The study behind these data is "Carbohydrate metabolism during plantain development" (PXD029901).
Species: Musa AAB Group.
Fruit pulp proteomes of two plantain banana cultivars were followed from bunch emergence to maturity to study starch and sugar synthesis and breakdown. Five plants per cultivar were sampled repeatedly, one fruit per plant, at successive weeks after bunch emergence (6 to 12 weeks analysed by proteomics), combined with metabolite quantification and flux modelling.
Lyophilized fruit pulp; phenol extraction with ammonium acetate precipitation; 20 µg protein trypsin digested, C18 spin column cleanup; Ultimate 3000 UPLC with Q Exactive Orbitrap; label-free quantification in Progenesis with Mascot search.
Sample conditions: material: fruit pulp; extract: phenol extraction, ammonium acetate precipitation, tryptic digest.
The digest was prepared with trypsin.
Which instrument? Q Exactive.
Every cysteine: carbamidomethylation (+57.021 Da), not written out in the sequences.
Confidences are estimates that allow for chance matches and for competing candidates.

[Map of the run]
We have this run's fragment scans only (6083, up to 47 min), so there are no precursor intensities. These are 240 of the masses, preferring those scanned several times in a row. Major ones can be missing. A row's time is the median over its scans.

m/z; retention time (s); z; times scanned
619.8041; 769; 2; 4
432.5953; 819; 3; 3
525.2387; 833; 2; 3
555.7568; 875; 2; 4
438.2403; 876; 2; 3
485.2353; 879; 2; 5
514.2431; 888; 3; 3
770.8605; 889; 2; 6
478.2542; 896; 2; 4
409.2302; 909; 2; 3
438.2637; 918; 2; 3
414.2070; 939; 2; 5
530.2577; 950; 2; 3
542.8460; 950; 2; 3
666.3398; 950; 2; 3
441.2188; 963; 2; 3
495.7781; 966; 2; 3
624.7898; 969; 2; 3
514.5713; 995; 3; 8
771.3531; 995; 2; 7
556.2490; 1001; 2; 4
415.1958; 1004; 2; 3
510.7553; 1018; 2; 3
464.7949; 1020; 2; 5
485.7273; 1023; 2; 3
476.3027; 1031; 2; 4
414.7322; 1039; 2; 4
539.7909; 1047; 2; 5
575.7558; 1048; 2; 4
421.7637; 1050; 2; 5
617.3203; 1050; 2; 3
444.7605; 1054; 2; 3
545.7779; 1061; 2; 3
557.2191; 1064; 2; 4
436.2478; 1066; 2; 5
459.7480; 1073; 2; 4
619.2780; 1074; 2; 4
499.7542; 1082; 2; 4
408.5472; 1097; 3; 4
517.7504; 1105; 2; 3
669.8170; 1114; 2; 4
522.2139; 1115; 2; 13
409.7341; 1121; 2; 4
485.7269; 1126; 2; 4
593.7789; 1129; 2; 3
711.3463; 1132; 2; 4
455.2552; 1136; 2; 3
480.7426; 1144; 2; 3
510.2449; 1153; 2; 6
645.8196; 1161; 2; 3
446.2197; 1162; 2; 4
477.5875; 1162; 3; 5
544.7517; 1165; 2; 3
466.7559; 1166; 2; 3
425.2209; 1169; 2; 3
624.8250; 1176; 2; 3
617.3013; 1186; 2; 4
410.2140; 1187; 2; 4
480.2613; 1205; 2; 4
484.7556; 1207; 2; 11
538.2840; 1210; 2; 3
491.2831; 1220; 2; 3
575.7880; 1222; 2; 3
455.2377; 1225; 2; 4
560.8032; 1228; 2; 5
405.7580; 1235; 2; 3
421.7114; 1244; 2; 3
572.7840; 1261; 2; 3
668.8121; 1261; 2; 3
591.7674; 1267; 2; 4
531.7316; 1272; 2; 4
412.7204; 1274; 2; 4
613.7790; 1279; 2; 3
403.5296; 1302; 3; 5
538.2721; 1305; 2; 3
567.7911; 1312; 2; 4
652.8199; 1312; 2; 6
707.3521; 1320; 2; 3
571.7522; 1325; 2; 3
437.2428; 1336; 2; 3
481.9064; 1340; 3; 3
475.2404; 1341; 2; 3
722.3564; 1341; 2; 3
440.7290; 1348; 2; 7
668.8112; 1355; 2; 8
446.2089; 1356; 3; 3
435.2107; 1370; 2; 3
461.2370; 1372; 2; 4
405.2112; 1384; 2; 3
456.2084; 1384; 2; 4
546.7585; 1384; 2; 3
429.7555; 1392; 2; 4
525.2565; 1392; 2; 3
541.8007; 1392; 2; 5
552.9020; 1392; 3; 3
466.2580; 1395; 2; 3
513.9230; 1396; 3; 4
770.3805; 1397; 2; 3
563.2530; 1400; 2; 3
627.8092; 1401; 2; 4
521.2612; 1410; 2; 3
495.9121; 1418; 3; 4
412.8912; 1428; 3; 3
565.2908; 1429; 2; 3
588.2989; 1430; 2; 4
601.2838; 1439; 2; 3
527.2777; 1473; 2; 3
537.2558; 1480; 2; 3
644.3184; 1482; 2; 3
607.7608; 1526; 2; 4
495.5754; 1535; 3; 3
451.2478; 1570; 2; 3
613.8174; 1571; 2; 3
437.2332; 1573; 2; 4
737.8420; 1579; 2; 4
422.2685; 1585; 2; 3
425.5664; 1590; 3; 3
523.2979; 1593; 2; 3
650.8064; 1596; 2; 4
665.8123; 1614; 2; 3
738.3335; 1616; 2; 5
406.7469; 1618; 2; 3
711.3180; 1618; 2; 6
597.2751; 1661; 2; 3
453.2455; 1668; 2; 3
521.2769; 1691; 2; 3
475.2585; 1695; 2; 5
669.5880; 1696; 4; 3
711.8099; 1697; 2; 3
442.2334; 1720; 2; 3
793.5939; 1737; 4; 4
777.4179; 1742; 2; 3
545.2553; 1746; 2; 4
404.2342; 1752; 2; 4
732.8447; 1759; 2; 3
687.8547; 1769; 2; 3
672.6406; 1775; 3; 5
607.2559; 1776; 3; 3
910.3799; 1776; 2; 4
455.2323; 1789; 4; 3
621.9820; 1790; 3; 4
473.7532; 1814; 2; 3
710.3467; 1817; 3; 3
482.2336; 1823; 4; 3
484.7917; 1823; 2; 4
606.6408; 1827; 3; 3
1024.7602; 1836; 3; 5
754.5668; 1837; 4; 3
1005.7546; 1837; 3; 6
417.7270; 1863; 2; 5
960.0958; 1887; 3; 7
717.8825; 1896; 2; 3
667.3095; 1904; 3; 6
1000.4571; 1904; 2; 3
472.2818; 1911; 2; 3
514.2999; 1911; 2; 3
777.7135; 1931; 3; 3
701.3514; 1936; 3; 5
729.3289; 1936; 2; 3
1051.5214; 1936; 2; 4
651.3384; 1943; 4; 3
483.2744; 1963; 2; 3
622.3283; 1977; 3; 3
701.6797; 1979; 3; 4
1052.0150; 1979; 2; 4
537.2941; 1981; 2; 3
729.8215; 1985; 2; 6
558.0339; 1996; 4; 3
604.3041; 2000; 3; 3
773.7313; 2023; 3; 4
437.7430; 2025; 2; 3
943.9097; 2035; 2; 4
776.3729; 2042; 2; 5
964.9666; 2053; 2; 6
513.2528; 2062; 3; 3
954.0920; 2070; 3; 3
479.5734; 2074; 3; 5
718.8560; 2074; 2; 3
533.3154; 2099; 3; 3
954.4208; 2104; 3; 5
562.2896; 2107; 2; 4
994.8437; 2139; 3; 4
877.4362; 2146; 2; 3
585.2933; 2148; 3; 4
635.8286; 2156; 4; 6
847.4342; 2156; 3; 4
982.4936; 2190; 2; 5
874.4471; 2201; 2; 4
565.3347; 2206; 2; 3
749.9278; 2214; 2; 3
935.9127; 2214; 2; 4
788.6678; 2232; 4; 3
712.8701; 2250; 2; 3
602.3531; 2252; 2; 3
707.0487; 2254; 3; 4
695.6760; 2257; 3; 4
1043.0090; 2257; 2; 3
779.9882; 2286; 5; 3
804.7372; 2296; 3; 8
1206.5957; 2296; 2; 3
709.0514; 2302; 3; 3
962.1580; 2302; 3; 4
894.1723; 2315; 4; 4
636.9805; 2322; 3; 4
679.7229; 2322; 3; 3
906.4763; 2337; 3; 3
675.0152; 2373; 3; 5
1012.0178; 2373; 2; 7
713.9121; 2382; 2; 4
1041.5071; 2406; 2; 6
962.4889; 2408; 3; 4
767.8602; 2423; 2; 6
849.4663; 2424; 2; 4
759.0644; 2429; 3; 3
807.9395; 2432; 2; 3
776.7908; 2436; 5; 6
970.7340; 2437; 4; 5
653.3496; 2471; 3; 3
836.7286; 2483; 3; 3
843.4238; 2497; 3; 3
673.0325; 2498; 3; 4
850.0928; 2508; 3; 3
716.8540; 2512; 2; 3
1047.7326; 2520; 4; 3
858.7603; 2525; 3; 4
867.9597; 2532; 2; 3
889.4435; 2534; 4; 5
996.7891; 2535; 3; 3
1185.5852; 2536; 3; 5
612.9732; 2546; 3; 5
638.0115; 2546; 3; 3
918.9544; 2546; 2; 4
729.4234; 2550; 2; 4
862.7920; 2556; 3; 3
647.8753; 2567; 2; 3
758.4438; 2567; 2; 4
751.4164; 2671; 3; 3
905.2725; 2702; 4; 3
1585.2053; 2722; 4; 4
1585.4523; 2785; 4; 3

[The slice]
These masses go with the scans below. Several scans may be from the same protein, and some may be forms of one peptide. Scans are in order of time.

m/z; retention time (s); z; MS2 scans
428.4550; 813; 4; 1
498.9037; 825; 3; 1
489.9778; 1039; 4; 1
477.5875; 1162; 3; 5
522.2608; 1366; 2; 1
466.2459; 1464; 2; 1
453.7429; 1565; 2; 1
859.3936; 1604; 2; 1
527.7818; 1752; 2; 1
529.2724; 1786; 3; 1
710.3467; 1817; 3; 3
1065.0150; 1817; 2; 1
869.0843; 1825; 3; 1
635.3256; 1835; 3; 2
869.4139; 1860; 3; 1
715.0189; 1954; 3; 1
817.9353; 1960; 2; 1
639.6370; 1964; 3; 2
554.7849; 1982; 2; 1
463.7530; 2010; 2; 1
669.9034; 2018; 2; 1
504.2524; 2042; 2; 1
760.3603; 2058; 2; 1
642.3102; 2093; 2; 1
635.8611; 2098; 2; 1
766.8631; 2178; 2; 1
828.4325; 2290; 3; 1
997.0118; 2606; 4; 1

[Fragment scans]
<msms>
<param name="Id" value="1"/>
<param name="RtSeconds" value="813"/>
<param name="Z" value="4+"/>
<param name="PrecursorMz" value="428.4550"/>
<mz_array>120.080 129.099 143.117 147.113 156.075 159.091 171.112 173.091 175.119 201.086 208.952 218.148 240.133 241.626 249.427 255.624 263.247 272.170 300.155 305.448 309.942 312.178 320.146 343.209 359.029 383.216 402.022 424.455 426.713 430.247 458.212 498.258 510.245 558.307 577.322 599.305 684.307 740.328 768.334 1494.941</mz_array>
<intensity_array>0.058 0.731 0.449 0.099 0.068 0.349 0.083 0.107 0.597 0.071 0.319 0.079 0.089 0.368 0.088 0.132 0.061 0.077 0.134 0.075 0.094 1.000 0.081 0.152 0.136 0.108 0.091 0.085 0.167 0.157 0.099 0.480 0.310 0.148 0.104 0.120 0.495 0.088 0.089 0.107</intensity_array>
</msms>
Proposed sequence: SREHEEKTDTWHR
Confidence in the match: 99%
Source protein: a variant or close relative of (wild Malaysian banana) hypothetical protein (GSMUA_298190.1, A0A8D7B0Z9, Musa acuminata)
Marked peaks:
159.09  immonium W
175.12  y1
255.62  b4++
300.16  y4++
312.18  y2
320.15  b5++
498.26  y3
510.25  b4
599.31  y4
740.33  a6
768.33  b6

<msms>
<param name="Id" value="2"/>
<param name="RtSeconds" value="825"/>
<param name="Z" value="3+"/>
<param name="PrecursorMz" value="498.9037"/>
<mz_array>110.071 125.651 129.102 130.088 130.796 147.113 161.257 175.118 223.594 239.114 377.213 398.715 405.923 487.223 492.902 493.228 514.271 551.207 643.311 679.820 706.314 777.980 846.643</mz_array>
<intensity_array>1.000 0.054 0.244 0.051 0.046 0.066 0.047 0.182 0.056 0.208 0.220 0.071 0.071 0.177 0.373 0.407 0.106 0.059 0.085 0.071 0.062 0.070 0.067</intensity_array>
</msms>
Proposed sequence: HTEINEQEHTTR
Confidence in the match: 90%
Source protein: (wild Malaysian banana) hypothetical protein (GSMUA_242030.1, A0A8D7F150, Musa acuminata)
Marked peaks:
110.07  immonium H
175.12  y1
239.11  b2
377.21  y3
492.90  p-H2O+++
493.23  p-NH3+++
514.27  y4
643.31  y5
706.31  b6-H2O

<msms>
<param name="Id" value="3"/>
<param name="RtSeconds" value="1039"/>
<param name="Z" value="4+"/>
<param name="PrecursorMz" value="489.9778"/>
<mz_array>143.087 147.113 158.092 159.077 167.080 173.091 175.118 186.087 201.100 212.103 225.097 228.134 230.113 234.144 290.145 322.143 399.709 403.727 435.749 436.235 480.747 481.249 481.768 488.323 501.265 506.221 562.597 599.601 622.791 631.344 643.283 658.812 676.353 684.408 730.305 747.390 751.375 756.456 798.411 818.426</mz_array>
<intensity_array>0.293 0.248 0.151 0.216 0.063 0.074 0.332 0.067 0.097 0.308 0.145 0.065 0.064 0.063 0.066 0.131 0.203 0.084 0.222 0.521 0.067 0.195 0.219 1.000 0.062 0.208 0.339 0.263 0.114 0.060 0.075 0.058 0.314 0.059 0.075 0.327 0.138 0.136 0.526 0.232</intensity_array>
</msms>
Proposed sequence: AAEPNASKTEEVSHSEDR
Confidence in the match: 90%
Source protein: Acetyltransferase component of pyruvate dehydrogenase complex (GSMUA_312090.1, A0A804KU88, Musa acuminata)
Marked peaks:
158.09  y1-NH3
175.12  y1
290.15  y2
322.14  y5++
506.22  y4
562.60  y15+++
643.28  y5
658.81  y11++
730.31  y6
751.38  b8-H2O

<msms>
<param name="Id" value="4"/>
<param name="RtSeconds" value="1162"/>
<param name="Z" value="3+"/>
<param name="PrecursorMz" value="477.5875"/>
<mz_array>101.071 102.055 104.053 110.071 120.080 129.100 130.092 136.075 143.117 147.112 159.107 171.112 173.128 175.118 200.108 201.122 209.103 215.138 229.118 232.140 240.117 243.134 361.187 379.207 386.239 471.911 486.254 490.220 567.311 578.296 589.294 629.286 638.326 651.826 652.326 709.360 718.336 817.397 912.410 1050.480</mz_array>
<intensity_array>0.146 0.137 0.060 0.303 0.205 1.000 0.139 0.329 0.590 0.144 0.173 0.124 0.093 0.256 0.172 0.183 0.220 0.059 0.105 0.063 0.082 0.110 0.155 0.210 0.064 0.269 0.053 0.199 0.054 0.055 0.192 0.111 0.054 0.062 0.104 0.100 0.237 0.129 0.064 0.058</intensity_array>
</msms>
Proposed sequence: KEEVKVEVEEGR
Confidence in the match: 99%
Source protein: (wild Malaysian banana) hypothetical protein (GSMUA_298190.1, A0A8D7B0Z9, Musa acuminata)
Marked peaks:
102.06  immonium E
175.12  y1
232.14  y2
361.19  y3
471.91  p-NH3+++
486.25  b4
490.22  y4
578.30  y10-H2O++
589.29  y5
651.83  y11++
718.34  y6
817.40  y7

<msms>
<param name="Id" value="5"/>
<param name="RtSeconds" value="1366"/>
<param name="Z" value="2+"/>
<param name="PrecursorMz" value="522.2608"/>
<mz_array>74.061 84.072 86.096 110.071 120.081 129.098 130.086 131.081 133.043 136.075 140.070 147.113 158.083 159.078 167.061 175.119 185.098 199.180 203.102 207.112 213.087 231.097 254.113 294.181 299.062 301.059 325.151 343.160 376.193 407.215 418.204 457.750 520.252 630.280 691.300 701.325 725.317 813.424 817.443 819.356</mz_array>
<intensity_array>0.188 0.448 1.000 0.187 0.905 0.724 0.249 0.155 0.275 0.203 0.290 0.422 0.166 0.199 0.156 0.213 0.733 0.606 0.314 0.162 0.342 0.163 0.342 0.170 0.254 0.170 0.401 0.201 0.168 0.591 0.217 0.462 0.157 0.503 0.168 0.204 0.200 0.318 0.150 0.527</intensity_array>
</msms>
Proposed sequence: ETPDAHVFK
Confidence in the match: 50%
Source protein: (wild Malaysian banana) hypothetical protein (GSMUA_298190.1, A0A8D7B0Z9, Musa acuminata), if the peptide is right
Marked peaks:
74.06  immonium T
110.07  immonium H
120.08  immonium F
130.09  y1-NH3
147.11  y1
203.10  a2
213.09  b2-H2O
231.10  b2
294.18  y2
407.22  y7++
520.25  int PDAHV
813.42  y7

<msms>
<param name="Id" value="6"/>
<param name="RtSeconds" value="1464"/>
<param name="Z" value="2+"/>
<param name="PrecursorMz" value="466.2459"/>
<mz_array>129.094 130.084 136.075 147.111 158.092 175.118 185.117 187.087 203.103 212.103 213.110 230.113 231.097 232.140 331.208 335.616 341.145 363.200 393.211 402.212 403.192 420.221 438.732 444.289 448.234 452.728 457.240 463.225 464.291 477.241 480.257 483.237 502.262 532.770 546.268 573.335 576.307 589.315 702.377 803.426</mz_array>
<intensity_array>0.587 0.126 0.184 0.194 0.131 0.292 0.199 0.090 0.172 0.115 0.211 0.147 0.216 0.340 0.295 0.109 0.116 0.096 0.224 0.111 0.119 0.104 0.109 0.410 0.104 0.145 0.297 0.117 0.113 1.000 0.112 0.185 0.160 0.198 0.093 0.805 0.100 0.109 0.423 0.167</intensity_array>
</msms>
Proposed sequence: GATEELVGR
Confidence in the match: 99%
Source protein: asparagine--tRNA ligase (GSMUA_166510.1, A0A804JIF4, Musa acuminata)
Marked peaks:
158.09  y1-NH3
175.12  y1
203.10  int TE-CO
212.10  b3-H2O
230.11  b3
231.10  int TE
232.14  y2
331.21  y3
341.15  b4-H2O
393.21  y7-H2O++
402.21  y7++
444.29  y4
457.24  p-H2O++
573.34  y5
702.38  y6
803.43  y7

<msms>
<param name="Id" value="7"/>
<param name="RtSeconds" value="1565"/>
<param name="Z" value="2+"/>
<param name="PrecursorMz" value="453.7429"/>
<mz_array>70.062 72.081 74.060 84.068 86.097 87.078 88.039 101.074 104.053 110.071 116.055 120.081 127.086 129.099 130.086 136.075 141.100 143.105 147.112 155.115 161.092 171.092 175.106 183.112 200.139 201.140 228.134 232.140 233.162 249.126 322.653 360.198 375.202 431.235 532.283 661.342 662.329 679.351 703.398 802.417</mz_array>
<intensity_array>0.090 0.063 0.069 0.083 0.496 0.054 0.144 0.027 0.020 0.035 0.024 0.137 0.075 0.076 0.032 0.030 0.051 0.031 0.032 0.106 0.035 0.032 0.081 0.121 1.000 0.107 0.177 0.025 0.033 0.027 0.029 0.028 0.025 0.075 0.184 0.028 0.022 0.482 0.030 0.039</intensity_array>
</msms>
Proposed sequence: NIFTAQGR
Confidence in the match: 99%
Source protein: Pectinesterase (MUK42_02319, A0A9E7JG34, Musa troglodytarum)
Marked peaks:
74.06  immonium T
86.10  immonium L/I
120.08  immonium F
200.14  a2
201.14  a2 13C
228.13  b2
232.14  y2
360.20  y3
375.20  b3
431.24  y4
532.28  y5
661.34  y6-H2O
662.33  y6-NH3
679.35  y6

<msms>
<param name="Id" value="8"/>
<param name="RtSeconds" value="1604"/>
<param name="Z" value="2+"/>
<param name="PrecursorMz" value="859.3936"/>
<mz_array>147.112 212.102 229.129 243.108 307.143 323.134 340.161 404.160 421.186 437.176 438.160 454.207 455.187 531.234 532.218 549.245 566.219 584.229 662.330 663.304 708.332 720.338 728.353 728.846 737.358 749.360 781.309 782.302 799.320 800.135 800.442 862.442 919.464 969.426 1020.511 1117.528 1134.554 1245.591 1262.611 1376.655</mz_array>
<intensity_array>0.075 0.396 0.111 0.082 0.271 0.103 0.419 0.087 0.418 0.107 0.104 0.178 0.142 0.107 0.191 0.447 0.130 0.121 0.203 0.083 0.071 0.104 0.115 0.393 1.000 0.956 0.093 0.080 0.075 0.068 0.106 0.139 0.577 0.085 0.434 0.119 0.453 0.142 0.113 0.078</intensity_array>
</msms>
Proposed sequence: EDPNQNTGISIQNCK
Confidence in the match: 99%
Source protein: Pectinesterase (MUK42_02319, A0A9E7JG34, Musa troglodytarum)
Marked peaks:
147.11  y1
212.10  int PN
243.11  int NQ
307.14  y2
340.16  int PNQ
404.16  y3-NH3
421.19  y3
438.16  b4-H2O
454.21  int PNQN
455.19  int DPNQ
531.23  y4-H2O
532.22  y4-NH3
549.25  y4
566.22  b5-H2O
584.23  b5
662.33  y5
728.35  y13-H2O++
728.85  y13-NH3++
737.36  y13++
749.36  y6
781.31  b7-H2O
799.32  b7
862.44  y7
919.46  y8
969.43  b9
1020.51  y9
1117.53  y10-NH3
1134.55  y10
1245.59  y11-NH3
1262.61  y11
1376.66  y12

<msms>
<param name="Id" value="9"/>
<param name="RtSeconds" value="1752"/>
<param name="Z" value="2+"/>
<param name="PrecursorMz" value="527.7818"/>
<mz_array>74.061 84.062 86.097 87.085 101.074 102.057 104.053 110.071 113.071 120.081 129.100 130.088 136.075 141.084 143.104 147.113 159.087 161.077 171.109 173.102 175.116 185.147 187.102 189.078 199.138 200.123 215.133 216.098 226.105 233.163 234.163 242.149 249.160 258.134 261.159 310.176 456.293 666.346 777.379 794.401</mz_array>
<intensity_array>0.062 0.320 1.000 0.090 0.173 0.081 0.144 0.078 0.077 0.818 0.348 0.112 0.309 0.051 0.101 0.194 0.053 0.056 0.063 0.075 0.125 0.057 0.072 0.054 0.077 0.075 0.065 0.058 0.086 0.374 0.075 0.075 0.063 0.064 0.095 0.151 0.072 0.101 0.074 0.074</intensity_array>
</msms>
Proposed sequence: FLQAAVDYK
Confidence in the match: 99%
Source protein: Xylose isomerase (GSMUA_234790.1, A0A804KK79, Musa acuminata)
Marked peaks:
86.10  immonium L/I
120.08  immonium F
130.09  y1-NH3
136.08  immonium Y
147.11  y1
233.16  a2
242.15  int LQ
261.16  b2
310.18  y2
666.35  y6
777.38  y7-NH3
794.40  y7

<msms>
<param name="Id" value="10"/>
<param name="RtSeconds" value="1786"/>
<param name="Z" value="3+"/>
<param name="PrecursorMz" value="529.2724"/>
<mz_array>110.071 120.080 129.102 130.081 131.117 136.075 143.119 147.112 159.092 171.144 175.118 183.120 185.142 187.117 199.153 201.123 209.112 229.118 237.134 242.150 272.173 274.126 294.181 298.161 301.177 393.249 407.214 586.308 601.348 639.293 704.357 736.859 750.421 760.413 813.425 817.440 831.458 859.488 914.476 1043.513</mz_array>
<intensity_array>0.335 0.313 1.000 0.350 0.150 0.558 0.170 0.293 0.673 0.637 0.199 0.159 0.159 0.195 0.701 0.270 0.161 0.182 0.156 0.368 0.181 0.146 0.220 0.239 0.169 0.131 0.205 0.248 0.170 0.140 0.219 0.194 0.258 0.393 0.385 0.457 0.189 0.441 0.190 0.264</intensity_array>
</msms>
Proposed sequence: IDWKETPDAHVFK
Confidence in the match: 99%
Source protein: (wild Malaysian banana) hypothetical protein (GSMUA_298190.1, A0A8D7B0Z9, Musa acuminata)
Marked peaks:
110.07  immonium H
120.08  immonium F
129.10  y1-H2O
147.11  y1
159.09  immonium W
201.12  a2
229.12  b2
294.18  y2
301.18  y5++
393.25  y3
407.21  y7++
586.31  y10++
601.35  y5
736.86  y12++
813.43  y7
914.48  y8
1043.51  y9

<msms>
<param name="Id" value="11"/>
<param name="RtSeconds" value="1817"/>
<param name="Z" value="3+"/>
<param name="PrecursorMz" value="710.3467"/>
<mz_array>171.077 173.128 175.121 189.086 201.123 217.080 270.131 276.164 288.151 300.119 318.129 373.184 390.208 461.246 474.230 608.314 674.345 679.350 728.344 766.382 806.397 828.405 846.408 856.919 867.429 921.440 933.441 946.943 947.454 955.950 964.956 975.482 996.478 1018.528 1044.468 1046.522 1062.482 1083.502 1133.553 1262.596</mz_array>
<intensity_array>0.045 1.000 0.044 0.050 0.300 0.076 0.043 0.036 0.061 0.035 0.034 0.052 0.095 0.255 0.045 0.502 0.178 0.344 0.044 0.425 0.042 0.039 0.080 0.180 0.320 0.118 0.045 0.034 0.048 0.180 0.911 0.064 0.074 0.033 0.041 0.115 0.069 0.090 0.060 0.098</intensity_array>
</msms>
Proposed sequence: SLSETRPGFASETSAFANTR
Confidence in the match: 99%
Source protein: (wild Malaysian banana) hypothetical protein (GSMUA_298190.1, A0A8D7B0Z9, Musa acuminata)
Marked peaks:
171.08  int TS-H2O
173.13  a2
175.12  y1
189.09  int TS
201.12  b2
217.08  int SE
276.16  y2
300.12  int SET-H2O
318.13  int SET
373.18  y3-NH3
390.21  y3
461.25  y4
474.23  int SETR
608.31  y5
674.35  b6
679.35  y6
728.34  y14++
766.38  y7
806.40  y15++
856.92  y16++
867.43  y8
921.44  y17++
955.95  y18-H2O++
964.96  y18++
975.48  b9
996.48  y9
1018.53  a10
1046.52  b10
1083.50  y10
1133.55  b11
1262.60  b12

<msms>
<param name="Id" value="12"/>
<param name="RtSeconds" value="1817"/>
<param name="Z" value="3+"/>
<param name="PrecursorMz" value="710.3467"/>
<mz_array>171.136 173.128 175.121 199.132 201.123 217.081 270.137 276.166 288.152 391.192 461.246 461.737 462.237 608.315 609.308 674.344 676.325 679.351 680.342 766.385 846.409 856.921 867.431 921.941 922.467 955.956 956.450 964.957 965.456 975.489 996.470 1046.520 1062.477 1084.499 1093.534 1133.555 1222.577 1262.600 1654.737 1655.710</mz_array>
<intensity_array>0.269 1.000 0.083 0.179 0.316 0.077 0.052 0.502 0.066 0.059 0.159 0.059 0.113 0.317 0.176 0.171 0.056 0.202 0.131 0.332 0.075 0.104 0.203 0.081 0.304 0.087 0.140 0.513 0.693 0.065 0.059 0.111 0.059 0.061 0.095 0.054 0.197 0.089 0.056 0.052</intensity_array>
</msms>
Same precursor as scan 11 and at about the same time. Shared peaks include that scan's y4, y5, y6, y7, y8, y9, y16++ and y18++.
Proposed sequence: SLSETRPGFASETSAFANTR
Confidence in the match: 99%
Source protein: (wild Malaysian banana) hypothetical protein (GSMUA_298190.1, A0A8D7B0Z9, Musa acuminata)
Marked peaks:
173.13  a2
175.12  y1
201.12  b2
217.08  int SE
276.17  y2
288.15  b3
461.25  y4
608.32  y5
674.34  b6
679.35  y6
766.39  y7
856.92  y16++
867.43  y8
955.96  y18-H2O++
956.45  y18-NH3++
964.96  y18++
965.46  y18++ 13C
975.49  b9
996.47  y9
1046.52  b10
1133.56  b11
1262.60  b12

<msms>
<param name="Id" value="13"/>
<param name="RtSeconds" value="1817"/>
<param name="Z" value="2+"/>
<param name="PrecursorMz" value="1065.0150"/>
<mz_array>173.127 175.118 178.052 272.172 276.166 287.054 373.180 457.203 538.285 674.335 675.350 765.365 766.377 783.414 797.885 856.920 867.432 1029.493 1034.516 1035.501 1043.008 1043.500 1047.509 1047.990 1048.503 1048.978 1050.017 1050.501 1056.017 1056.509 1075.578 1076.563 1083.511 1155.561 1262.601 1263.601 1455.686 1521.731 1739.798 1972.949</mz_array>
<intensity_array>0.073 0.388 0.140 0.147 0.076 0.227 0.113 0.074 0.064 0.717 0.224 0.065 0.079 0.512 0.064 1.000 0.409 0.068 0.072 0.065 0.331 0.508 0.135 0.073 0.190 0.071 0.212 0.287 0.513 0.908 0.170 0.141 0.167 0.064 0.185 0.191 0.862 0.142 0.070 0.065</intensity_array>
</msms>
Same neutral mass as scan 11, at another charge and at about the same time. Recurring here: that scan's b12, y1, y2, y7, y8, y10 and y16++.
Proposed sequence: SLSETRPGFASETSAFANTR
Confidence in the match: 90%
Source protein: (wild Malaysian banana) hypothetical protein (GSMUA_298190.1, A0A8D7B0Z9, Musa acuminata)
Marked peaks:
173.13  a2
175.12  y1
276.17  y2
373.18  y3-NH3
766.38  y7
797.89  y15-NH3++
856.92  y16++
867.43  y8
1029.49  b10-NH3
1056.02  p-H2O++
1056.51  p-NH3++
1083.51  y10
1262.60  b12
1263.60  b12 13C
1455.69  y14
1521.73  b15

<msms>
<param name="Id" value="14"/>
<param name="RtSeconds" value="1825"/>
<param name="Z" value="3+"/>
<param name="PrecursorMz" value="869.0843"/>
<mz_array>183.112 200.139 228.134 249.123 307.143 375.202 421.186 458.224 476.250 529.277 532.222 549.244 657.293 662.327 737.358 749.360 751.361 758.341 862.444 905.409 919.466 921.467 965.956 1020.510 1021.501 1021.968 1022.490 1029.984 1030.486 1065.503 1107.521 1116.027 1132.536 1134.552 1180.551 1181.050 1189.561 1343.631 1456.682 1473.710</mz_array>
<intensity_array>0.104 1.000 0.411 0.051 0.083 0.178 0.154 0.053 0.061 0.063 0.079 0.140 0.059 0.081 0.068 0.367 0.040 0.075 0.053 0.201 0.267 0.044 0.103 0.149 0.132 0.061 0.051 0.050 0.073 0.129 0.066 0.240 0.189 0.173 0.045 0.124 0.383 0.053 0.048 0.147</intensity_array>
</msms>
Relative to scan 8, this peptide measures about 887.46 Da heavier. The peaks in common include that scan's y4, y5, y6, y7, y8, y9, y10 and y13++.
Proposed sequence: NIFTAQGREDPNQNTGISIQNCK
Confidence in the match: 99%
Source protein: Pectinesterase (MUK42_02319, A0A9E7JG34, Musa troglodytarum)
Marked peaks:
200.14  a2
228.13  b2
249.12  int FT
307.14  y2
375.20  b3
421.19  y3
476.25  b4
529.28  b5-H2O
532.22  y4-NH3
549.24  y4
662.33  y5
737.36  y13++
749.36  y6
862.44  y7
919.47  y8
965.96  y17++
1020.51  y9
1029.98  y18++
1030.49  y18++ 13C
1065.50  y19++
1107.52  y20-NH3++
1116.03  y20++
1132.54  b10
1134.55  y10
1180.55  y21-H2O++
1181.05  y21-NH3++
1189.56  y21++
1343.63  b12
1456.68  y13-NH3
1473.71  y13

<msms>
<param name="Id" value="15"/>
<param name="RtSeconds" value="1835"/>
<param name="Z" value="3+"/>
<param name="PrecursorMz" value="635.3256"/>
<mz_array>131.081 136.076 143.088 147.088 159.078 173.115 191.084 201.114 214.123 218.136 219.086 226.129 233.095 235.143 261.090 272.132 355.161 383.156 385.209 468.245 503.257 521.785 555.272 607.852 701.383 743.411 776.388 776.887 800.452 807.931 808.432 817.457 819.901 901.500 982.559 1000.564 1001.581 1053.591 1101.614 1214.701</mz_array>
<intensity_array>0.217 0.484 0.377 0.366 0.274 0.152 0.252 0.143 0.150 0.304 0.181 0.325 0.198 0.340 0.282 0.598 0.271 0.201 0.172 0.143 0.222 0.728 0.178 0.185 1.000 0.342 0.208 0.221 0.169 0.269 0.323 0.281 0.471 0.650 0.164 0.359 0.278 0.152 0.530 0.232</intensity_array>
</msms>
Proposed sequence: ASMEN[Deamidated]GVLTVTVPKEEAK
Confidence in the match: 95%
Source protein: a variant or close relative of (wild Malaysian banana) hypothetical protein (GSMUA_298190.1, A0A8D7B0Z9, Musa acuminata)
Marked peaks:
131.08  a2
159.08  b2
385.21  int N[Deamidated]GVL
607.85  y11++
701.38  y6
743.41  y14++
800.45  y7
807.93  y15++
808.43  y15++ 13C
901.50  y8
982.56  y9-H2O
1000.56  y9
1101.61  y10
1214.70  y11

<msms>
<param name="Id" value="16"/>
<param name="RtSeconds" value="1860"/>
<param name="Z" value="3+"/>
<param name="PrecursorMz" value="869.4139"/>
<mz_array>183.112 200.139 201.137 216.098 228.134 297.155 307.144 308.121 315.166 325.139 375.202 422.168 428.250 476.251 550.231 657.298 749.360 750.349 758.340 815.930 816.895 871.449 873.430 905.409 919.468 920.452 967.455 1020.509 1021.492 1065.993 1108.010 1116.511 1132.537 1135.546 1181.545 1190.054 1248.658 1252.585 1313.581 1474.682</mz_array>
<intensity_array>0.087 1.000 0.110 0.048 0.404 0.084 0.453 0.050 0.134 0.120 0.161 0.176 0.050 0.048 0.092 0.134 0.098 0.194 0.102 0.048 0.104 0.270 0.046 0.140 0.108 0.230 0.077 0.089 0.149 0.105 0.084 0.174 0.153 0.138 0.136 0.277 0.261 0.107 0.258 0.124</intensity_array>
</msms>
Relative to scan 14, the neutral mass is about 0.99 Da heavier. Recurring here: scan 14's b2, b3, b4, b10 and y2. Shifted by that mass: that scan's y3 to 422.17, y4 to 550.23, y6 to 750.35, y8 to 920.45, y9 to 1021.49.
Proposed sequence: NIFTAQGREDPNQNTGISIQN[Deamidated]CK
Confidence in the match: 99%
Source protein: Pectinesterase (MUK42_02319, A0A9E7JG34, Musa troglodytarum)
Marked peaks:
200.14  a2
216.10  int NT
228.13  b2
307.14  y2
375.20  b3
422.17  y3
476.25  b4
550.23  y4
750.35  y6
871.45  b8-NH3
920.45  y8
1020.51  b19-NH3++
1021.49  y9
1065.99  y19++
1108.01  y20-NH3++
1116.51  y20++
1132.54  b10
1135.55  y10
1181.55  y21-NH3++
1190.05  y21++
1474.68  y13

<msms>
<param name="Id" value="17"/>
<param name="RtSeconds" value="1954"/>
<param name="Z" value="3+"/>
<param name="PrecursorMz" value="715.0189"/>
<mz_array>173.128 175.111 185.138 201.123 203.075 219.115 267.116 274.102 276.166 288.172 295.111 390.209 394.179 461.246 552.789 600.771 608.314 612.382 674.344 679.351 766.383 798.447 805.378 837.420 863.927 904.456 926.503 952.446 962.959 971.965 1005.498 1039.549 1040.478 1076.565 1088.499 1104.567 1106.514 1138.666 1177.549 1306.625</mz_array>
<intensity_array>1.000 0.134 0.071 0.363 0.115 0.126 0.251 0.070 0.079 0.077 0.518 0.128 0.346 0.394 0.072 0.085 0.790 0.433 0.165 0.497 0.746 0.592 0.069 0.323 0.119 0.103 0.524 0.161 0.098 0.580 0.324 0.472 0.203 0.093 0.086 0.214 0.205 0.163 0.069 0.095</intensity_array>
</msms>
Proposed sequence: SLSETRPSFVSDASAFANTR
Confidence in the match: 99%
Source protein: a variant or close relative of (wild Malaysian banana) hypothetical protein (GSMUA_298190.1, A0A8D7B0Z9, Musa acuminata)
Marked peaks:
173.13  a2
201.12  b2
274.10  int SDA
276.17  y2
390.21  y3
461.25  y4
552.79  b10++
608.31  y5
674.34  b6
679.35  y6
766.38  y7
837.42  y8
863.93  y16++
952.45  y9
962.96  y18-H2O++
971.97  y18++
1005.50  b9
1076.57  a10
1104.57  b10
1306.63  b12

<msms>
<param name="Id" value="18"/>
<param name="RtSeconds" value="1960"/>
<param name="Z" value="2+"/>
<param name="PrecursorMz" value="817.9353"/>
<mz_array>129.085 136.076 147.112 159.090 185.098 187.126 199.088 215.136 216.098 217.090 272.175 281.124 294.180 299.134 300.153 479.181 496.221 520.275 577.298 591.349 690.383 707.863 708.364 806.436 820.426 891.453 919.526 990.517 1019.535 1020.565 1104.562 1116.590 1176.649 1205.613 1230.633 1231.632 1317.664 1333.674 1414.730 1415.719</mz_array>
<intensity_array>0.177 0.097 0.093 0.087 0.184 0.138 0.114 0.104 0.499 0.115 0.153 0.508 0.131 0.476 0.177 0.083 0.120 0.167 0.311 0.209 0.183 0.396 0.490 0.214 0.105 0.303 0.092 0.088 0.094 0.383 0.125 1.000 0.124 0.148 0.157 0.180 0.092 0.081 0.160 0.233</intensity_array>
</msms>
Proposed sequence: ITDEGVTISQPYALK
Confidence in the match: 99%
Source protein: Proteasome subunit beta (GSMUA_11210.1, A0A804L7J8, Musa acuminata)
Marked peaks:
136.08  immonium Y
147.11  y1
215.14  b2
591.35  y5
806.44  y7
919.53  y8
1020.57  y9
1176.65  y11

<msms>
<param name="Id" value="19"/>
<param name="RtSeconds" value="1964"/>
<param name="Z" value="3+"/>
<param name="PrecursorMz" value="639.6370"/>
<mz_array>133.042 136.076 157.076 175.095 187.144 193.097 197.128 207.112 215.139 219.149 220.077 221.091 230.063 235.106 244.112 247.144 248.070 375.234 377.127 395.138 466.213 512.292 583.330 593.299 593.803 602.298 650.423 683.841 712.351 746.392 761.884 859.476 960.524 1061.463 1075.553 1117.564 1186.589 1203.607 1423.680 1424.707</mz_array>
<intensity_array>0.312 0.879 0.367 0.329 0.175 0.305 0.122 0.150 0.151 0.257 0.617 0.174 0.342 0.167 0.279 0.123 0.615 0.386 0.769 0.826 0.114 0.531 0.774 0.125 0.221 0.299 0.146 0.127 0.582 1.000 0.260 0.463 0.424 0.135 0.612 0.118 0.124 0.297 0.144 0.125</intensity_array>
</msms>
Proposed sequence: CSFVGYQDTLYAHSLR
Confidence in the match: 99%
Source protein: Pectinesterase (MUK42_02319, A0A9E7JG34, Musa troglodytarum)
Marked peaks:
133.04  a1
136.08  immonium Y
187.14  int TL-CO
193.10  int GY-CO
197.13  int TL-H2O
207.11  int SF-CO
215.14  int TL
219.15  int FV-CO
220.08  a2
221.09  int GY
235.11  int SF
247.14  int FV
248.07  b2
375.23  y3
377.13  b3-H2O
395.14  b3
512.29  y4
583.33  y5
593.30  y10-H2O++
683.84  y11++
712.35  y12++
746.39  y6
761.88  y13++
859.48  y7
960.52  y8
1075.55  y9
1186.59  y10-NH3
1203.61  y10

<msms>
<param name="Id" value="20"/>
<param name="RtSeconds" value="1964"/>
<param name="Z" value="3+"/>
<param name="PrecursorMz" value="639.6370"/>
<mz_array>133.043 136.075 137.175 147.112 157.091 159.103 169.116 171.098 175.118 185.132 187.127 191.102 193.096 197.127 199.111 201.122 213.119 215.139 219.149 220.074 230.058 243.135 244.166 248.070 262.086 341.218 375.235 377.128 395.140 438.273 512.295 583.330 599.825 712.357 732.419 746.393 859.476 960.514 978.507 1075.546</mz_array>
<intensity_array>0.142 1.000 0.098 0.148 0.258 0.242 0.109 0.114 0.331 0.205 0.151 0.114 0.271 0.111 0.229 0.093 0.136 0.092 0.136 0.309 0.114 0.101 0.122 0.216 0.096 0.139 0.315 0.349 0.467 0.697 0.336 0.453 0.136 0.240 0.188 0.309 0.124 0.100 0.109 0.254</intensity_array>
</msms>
The same precursor as scan 19 and at about the same time. Recurring here: scan 19's y3, y4, y5, y6, y7, y8, y9 and y12++.
Proposed sequence: CSFVGYQDTLYAHSLR
Confidence in the match: 99%
Source protein: Pectinesterase (MUK42_02319, A0A9E7JG34, Musa troglodytarum)
Marked peaks:
133.04  a1
136.08  immonium Y
175.12  y1
197.13  int TL-H2O
201.12  int SL
215.14  int TL
220.07  a2
230.06  b2-H2O
248.07  b2
375.24  y3
377.13  b3-H2O
395.14  b3
512.30  y4
583.33  y5
712.36  y12++
746.39  y6
859.48  y7
960.51  y8
1075.55  y9

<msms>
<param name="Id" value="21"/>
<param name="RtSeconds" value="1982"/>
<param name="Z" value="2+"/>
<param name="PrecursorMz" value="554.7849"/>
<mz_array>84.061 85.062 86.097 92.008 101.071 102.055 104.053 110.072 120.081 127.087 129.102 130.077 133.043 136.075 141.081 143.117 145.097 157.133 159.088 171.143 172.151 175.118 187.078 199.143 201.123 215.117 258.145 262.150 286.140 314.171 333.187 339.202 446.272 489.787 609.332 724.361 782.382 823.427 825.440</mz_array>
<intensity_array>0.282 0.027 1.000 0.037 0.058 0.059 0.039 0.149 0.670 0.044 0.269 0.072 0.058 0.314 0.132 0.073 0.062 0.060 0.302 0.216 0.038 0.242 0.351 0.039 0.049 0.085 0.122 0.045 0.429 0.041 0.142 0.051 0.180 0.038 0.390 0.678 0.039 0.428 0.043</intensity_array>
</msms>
Proposed sequence: ADVVDYLASR
Confidence in the match: 99%
Source protein: Acetyltransferase component of pyruvate dehydrogenase complex (GSMUA_312090.1, A0A804KU88, Musa acuminata)
Marked peaks:
86.10  immonium L/I
136.08  immonium Y
175.12  y1
199.14  int VV
258.15  a3
262.15  y2
286.14  b3
314.17  int DVV
333.19  y3
446.27  y4
609.33  y5
724.36  y6
823.43  y7

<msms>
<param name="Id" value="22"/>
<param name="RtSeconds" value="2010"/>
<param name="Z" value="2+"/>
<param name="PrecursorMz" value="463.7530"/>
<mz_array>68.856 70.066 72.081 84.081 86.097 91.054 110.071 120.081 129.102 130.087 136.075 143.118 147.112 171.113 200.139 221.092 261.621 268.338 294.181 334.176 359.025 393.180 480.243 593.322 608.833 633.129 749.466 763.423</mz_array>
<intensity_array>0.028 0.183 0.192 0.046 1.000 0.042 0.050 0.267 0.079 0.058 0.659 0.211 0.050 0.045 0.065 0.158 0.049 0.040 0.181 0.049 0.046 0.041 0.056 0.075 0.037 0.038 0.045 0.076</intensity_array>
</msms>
Proposed sequence: YGLIGEFK
Confidence in the match: 70%
Also possible: YGLLGEFK (prob. 25%)
I/L variants: identical fragment masses.
Source protein: Xylose isomerase (GSMUA_234790.1, A0A804KK79, Musa acuminata)
Marked peaks under the best match:
84.08  immonium K-NH3
86.10  immonium L/I
120.08  immonium F
129.10  y1-H2O
130.09  y1-NH3
136.08  immonium Y
143.12  int GL-CO
147.11  y1
171.11  int GL
221.09  b2
294.18  y2
334.18  b3
480.24  y4
593.32  y5
763.42  y7

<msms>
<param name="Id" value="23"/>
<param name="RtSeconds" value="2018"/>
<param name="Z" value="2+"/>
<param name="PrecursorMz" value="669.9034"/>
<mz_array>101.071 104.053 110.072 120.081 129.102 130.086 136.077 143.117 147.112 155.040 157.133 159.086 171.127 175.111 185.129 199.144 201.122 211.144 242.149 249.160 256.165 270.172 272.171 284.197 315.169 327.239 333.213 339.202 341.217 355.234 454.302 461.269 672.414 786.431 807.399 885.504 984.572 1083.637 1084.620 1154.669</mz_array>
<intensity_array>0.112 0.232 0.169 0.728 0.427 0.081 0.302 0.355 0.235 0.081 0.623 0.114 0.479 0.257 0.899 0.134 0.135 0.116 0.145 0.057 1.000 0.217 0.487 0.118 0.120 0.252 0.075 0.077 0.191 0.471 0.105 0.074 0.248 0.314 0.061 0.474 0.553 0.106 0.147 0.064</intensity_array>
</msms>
Proposed sequence: AIAVVVDPIQSVK
Confidence in the match: 99%
Source protein: (wild Malaysian banana) hypothetical protein (GSMUA_182050.1, A0A804JP68, Musa acuminata)
Marked peaks:
101.07  immonium Q
129.10  y1-H2O
130.09  y1-NH3
147.11  y1
157.13  a2
185.13  b2
199.14  int VV
211.14  int PI
242.15  int IQ
256.17  b3
284.20  int IAV
327.24  a4
333.21  y3
339.20  int PIQ
355.23  b4
454.30  b5
461.27  y4
786.43  y7
885.50  y8
984.57  y9
1083.64  y10
1154.67  y11

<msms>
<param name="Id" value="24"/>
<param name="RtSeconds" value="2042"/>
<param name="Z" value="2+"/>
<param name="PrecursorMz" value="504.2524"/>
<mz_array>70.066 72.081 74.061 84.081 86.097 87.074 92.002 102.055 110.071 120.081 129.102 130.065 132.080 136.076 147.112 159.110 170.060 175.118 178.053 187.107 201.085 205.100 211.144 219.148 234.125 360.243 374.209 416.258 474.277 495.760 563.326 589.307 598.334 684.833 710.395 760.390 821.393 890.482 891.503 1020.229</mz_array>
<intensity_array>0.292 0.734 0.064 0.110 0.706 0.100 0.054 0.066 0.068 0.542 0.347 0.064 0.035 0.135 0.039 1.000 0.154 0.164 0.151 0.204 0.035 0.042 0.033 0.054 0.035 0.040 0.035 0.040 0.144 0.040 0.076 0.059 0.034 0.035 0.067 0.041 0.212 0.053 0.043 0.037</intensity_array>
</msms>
Proposed sequence: SVTMDWLR
Confidence in the match: 95%
Source protein: Citrate synthase (GSMUA_132000.1, A0A8D7A994, Musa acuminata)
Marked peaks:
72.08  immonium V
74.06  immonium T
86.10  immonium L/I
175.12  y1
187.11  b2
474.28  y3
589.31  y4
821.39  y6

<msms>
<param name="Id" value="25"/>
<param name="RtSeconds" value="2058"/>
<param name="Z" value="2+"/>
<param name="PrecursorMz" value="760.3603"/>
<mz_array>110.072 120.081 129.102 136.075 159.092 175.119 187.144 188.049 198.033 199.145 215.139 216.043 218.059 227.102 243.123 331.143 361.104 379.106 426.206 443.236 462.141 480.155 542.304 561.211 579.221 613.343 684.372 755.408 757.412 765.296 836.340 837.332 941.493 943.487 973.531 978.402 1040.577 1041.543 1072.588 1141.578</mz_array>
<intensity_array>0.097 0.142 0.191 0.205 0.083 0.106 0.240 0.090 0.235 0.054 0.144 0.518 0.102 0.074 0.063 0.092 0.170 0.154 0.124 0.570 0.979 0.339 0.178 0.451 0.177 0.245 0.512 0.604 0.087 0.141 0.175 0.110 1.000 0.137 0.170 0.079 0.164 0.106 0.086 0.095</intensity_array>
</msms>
Proposed sequence: not identified

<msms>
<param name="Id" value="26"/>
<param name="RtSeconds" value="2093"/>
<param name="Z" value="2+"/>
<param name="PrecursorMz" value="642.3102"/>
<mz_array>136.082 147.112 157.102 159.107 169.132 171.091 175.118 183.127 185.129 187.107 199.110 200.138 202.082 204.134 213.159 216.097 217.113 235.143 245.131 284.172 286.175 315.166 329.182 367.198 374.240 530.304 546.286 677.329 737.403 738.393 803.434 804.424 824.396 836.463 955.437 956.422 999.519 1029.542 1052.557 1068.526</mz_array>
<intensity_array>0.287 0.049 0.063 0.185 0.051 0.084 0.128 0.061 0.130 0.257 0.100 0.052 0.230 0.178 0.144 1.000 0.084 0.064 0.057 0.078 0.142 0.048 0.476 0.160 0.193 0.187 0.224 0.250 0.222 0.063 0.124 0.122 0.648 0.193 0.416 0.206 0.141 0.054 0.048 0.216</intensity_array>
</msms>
Proposed sequence: TNLMFMGDGIGK
Confidence in the match: 99%
Source protein: Pectinesterase (MUK42_02319, A0A9E7JG34, Musa troglodytarum)
Marked peaks:
147.11  y1
187.11  y2-NH3
204.13  y2
216.10  b2
245.13  int LM
329.18  b3
374.24  y4
546.29  y6
677.33  y7
824.40  y8
955.44  y9
1068.53  y10

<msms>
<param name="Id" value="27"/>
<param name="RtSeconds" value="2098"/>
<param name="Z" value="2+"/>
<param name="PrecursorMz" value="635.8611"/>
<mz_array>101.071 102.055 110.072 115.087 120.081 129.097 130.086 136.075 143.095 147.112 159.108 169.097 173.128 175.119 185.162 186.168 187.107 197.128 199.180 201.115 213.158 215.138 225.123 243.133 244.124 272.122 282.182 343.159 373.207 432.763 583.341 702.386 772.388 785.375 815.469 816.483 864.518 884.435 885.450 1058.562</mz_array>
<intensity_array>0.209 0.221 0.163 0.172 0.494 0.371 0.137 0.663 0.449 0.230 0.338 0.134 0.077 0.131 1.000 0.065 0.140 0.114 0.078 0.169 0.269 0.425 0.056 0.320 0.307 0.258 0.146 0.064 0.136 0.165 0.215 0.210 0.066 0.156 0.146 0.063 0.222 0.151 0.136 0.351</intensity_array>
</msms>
Proposed sequence: VIDGAIGAQWLK
Confidence in the match: 90%
Source protein: Acetyltransferase component of pyruvate dehydrogenase complex (GSMUA_312090.1, A0A804KU88, Musa acuminata)
Marked peaks:
101.07  immonium Q
130.09  y1-NH3
147.11  y1
185.16  a2
186.17  a2 13C
213.16  b2
702.39  y6
815.47  y7
1058.56  y10

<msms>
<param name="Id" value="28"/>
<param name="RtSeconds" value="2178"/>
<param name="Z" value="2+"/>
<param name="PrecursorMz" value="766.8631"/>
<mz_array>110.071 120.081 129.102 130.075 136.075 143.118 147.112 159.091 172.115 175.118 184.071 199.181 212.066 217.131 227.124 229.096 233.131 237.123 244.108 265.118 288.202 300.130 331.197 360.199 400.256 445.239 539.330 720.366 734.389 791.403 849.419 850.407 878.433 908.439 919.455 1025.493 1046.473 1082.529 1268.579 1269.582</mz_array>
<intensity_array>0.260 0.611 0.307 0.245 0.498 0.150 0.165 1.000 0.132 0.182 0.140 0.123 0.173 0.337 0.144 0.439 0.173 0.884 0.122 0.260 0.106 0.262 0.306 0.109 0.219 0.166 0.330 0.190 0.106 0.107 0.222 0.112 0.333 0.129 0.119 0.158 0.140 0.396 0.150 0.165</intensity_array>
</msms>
Proposed sequence: TYWGFSAFQNPSK
Confidence in the match: 99%
Source protein: Proteasome subunit beta (GSMUA_11210.1, A0A804L7J8, Musa acuminata)
Marked peaks:
120.08  immonium F
129.10  y1-H2O
136.08  immonium Y
147.11  y1
159.09  immonium W
237.12  a2
244.11  int WG
265.12  b2
331.20  y3
445.24  y4
720.37  y6
791.40  y7
878.43  y8
1025.49  y9
1082.53  y10

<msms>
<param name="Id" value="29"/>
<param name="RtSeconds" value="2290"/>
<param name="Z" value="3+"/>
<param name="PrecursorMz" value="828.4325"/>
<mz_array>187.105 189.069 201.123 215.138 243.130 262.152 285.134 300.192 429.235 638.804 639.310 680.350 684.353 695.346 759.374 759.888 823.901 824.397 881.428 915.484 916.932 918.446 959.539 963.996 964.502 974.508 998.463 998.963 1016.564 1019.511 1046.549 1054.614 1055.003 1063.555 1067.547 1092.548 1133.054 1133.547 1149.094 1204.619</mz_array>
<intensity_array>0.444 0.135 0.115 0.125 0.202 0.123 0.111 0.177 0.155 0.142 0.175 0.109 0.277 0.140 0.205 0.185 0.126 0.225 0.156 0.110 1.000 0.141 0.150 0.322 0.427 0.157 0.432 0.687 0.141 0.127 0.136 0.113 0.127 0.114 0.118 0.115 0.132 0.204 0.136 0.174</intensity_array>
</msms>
Proposed sequence: SVIEQPLYHVSHLVSNSLAMMK
Confidence in the match: 90%
Source protein: a variant or close relative of Pectinesterase (MUK42_02319, A0A9E7JG34, Musa troglodytarum)
Marked peaks:
187.11  b2
300.19  b3
429.24  b4
680.35  y6
881.43  y8
915.48  y16++
964.00  y17++
964.50  y17++ 13C
1019.51  y18-NH3++
1067.55  b9
1092.55  y19++
1149.09  y20++

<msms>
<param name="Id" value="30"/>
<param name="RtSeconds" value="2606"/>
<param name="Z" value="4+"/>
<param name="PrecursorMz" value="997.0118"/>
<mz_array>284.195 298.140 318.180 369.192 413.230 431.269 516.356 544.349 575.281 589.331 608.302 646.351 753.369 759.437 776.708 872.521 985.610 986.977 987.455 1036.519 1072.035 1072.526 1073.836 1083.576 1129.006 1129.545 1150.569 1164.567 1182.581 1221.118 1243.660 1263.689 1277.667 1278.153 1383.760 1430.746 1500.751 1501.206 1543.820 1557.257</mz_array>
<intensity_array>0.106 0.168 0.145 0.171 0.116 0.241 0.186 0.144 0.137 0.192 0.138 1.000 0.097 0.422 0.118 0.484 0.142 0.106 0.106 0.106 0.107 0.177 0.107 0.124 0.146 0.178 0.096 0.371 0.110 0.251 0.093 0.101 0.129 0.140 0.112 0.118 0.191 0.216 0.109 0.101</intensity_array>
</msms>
Proposed sequence: no confident match

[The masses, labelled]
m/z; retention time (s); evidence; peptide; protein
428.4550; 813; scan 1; SREHEEKTDTWHR; a variant or close relative of (wild Malaysian banana) hypothetical protein (A0A8D7B0Z9)
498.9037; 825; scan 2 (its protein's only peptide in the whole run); HTEINEQEHTTR; (wild Malaysian banana) hypothetical protein (A0A8D7F150) (rests on one peptide)
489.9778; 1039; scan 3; AAEPNASKTEEVSHSEDR; Acetyltransferase component of pyruvate dehydrogenase complex (A0A804KU88)
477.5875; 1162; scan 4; KEEVKVEVEEGR; (wild Malaysian banana) hypothetical protein (A0A8D7B0Z9)
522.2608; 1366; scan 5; ETPDAHVFK (only a guess); (wild Malaysian banana) hypothetical protein (A0A8D7B0Z9), if the peptide is right
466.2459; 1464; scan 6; GATEELVGR; asparagine--tRNA ligase (A0A804JIF4)
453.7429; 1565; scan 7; NIFTAQGR; Pectinesterase (A0A9E7JG34)
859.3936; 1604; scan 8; EDPNQNTGISIQNCK; Pectinesterase (A0A9E7JG34)
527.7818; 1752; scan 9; FLQAAVDYK; Xylose isomerase (A0A804KK79)
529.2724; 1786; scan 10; IDWKETPDAHVFK; (wild Malaysian banana) hypothetical protein (A0A8D7B0Z9)
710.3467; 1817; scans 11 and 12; SLSETRPGFASETSAFANTR; (wild Malaysian banana) hypothetical protein (A0A8D7B0Z9)
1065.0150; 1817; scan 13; SLSETRPGFASETSAFANTR; (wild Malaysian banana) hypothetical protein (A0A8D7B0Z9)
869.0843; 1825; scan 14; NIFTAQGREDPNQNTGISIQNCK; Pectinesterase (A0A9E7JG34)
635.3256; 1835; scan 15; ASMEN[Deamidated]GVLTVTVPKEEAK; a variant or close relative of (wild Malaysian banana) hypothetical protein (A0A8D7B0Z9)
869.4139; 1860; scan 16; NIFTAQGREDPNQNTGISIQN[Deamidated]CK; Pectinesterase (A0A9E7JG34)
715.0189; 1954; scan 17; SLSETRPSFVSDASAFANTR; a variant or close relative of (wild Malaysian banana) hypothetical protein (A0A8D7B0Z9)
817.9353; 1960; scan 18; ITDEGVTISQPYALK; Proteasome subunit beta (A0A804L7J8)
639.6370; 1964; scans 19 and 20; CSFVGYQDTLYAHSLR; Pectinesterase (A0A9E7JG34)
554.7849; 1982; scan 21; ADVVDYLASR; Acetyltransferase component of pyruvate dehydrogenase complex (A0A804KU88)
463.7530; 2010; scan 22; YGLIGEFK (I or L uncertain); Xylose isomerase (A0A804KK79)
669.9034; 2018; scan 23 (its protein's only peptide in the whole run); AIAVVVDPIQSVK; (wild Malaysian banana) hypothetical protein (A0A804JP68) (rests on one peptide)
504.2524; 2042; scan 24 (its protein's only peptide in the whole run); SVTMDWLR; Citrate synthase (A0A8D7A994) (rests on one peptide)
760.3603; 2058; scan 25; unassigned; -
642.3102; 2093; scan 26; TNLMFMGDGIGK; Pectinesterase (A0A9E7JG34)
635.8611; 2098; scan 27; VIDGAIGAQWLK; Acetyltransferase component of pyruvate dehydrogenase complex (A0A804KU88)
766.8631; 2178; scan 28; TYWGFSAFQNPSK; Proteasome subunit beta (A0A804L7J8)
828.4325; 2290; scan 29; SVIEQPLYHVSHLVSNSLAMMK; a variant or close relative of Pectinesterase (A0A9E7JG34)
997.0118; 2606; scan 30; unassigned; -

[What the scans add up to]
- Scans 1, 4, 10, 11, 12, 13, 15 and 17: 6 peptides of (wild Malaysian banana) hypothetical protein (GSMUA_298190.1, A0A8D7B0Z9, Musa acuminata) or of its close relatives. Scan 5 may belong here too.
- Scans 3, 21 and 27: 3 peptides of Acetyltransferase component of pyruvate dehydrogenase complex (GSMUA_312090.1, A0A804KU88, Musa acuminata). These scans cover residues 225-242, 275-284 and 510-521 of its 535 residues.
- Scans 7, 8, 14, 16, 19, 20, 26 and 29: 6 peptides of Pectinesterase (MUK42_02319, A0A9E7JG34, Musa troglodytarum) or of its close relatives.
- Scans 9 and 22: 2 peptides of Xylose isomerase (GSMUA_234790.1, A0A804KK79, Musa acuminata). These scans cover residues 255-263 and 300-307 of its 479 residues.
- Scans 18 and 28: 2 peptides of Proteasome subunit beta (GSMUA_11210.1, A0A804L7J8, Musa acuminata). These scans cover residues 219-246 of its 252 residues.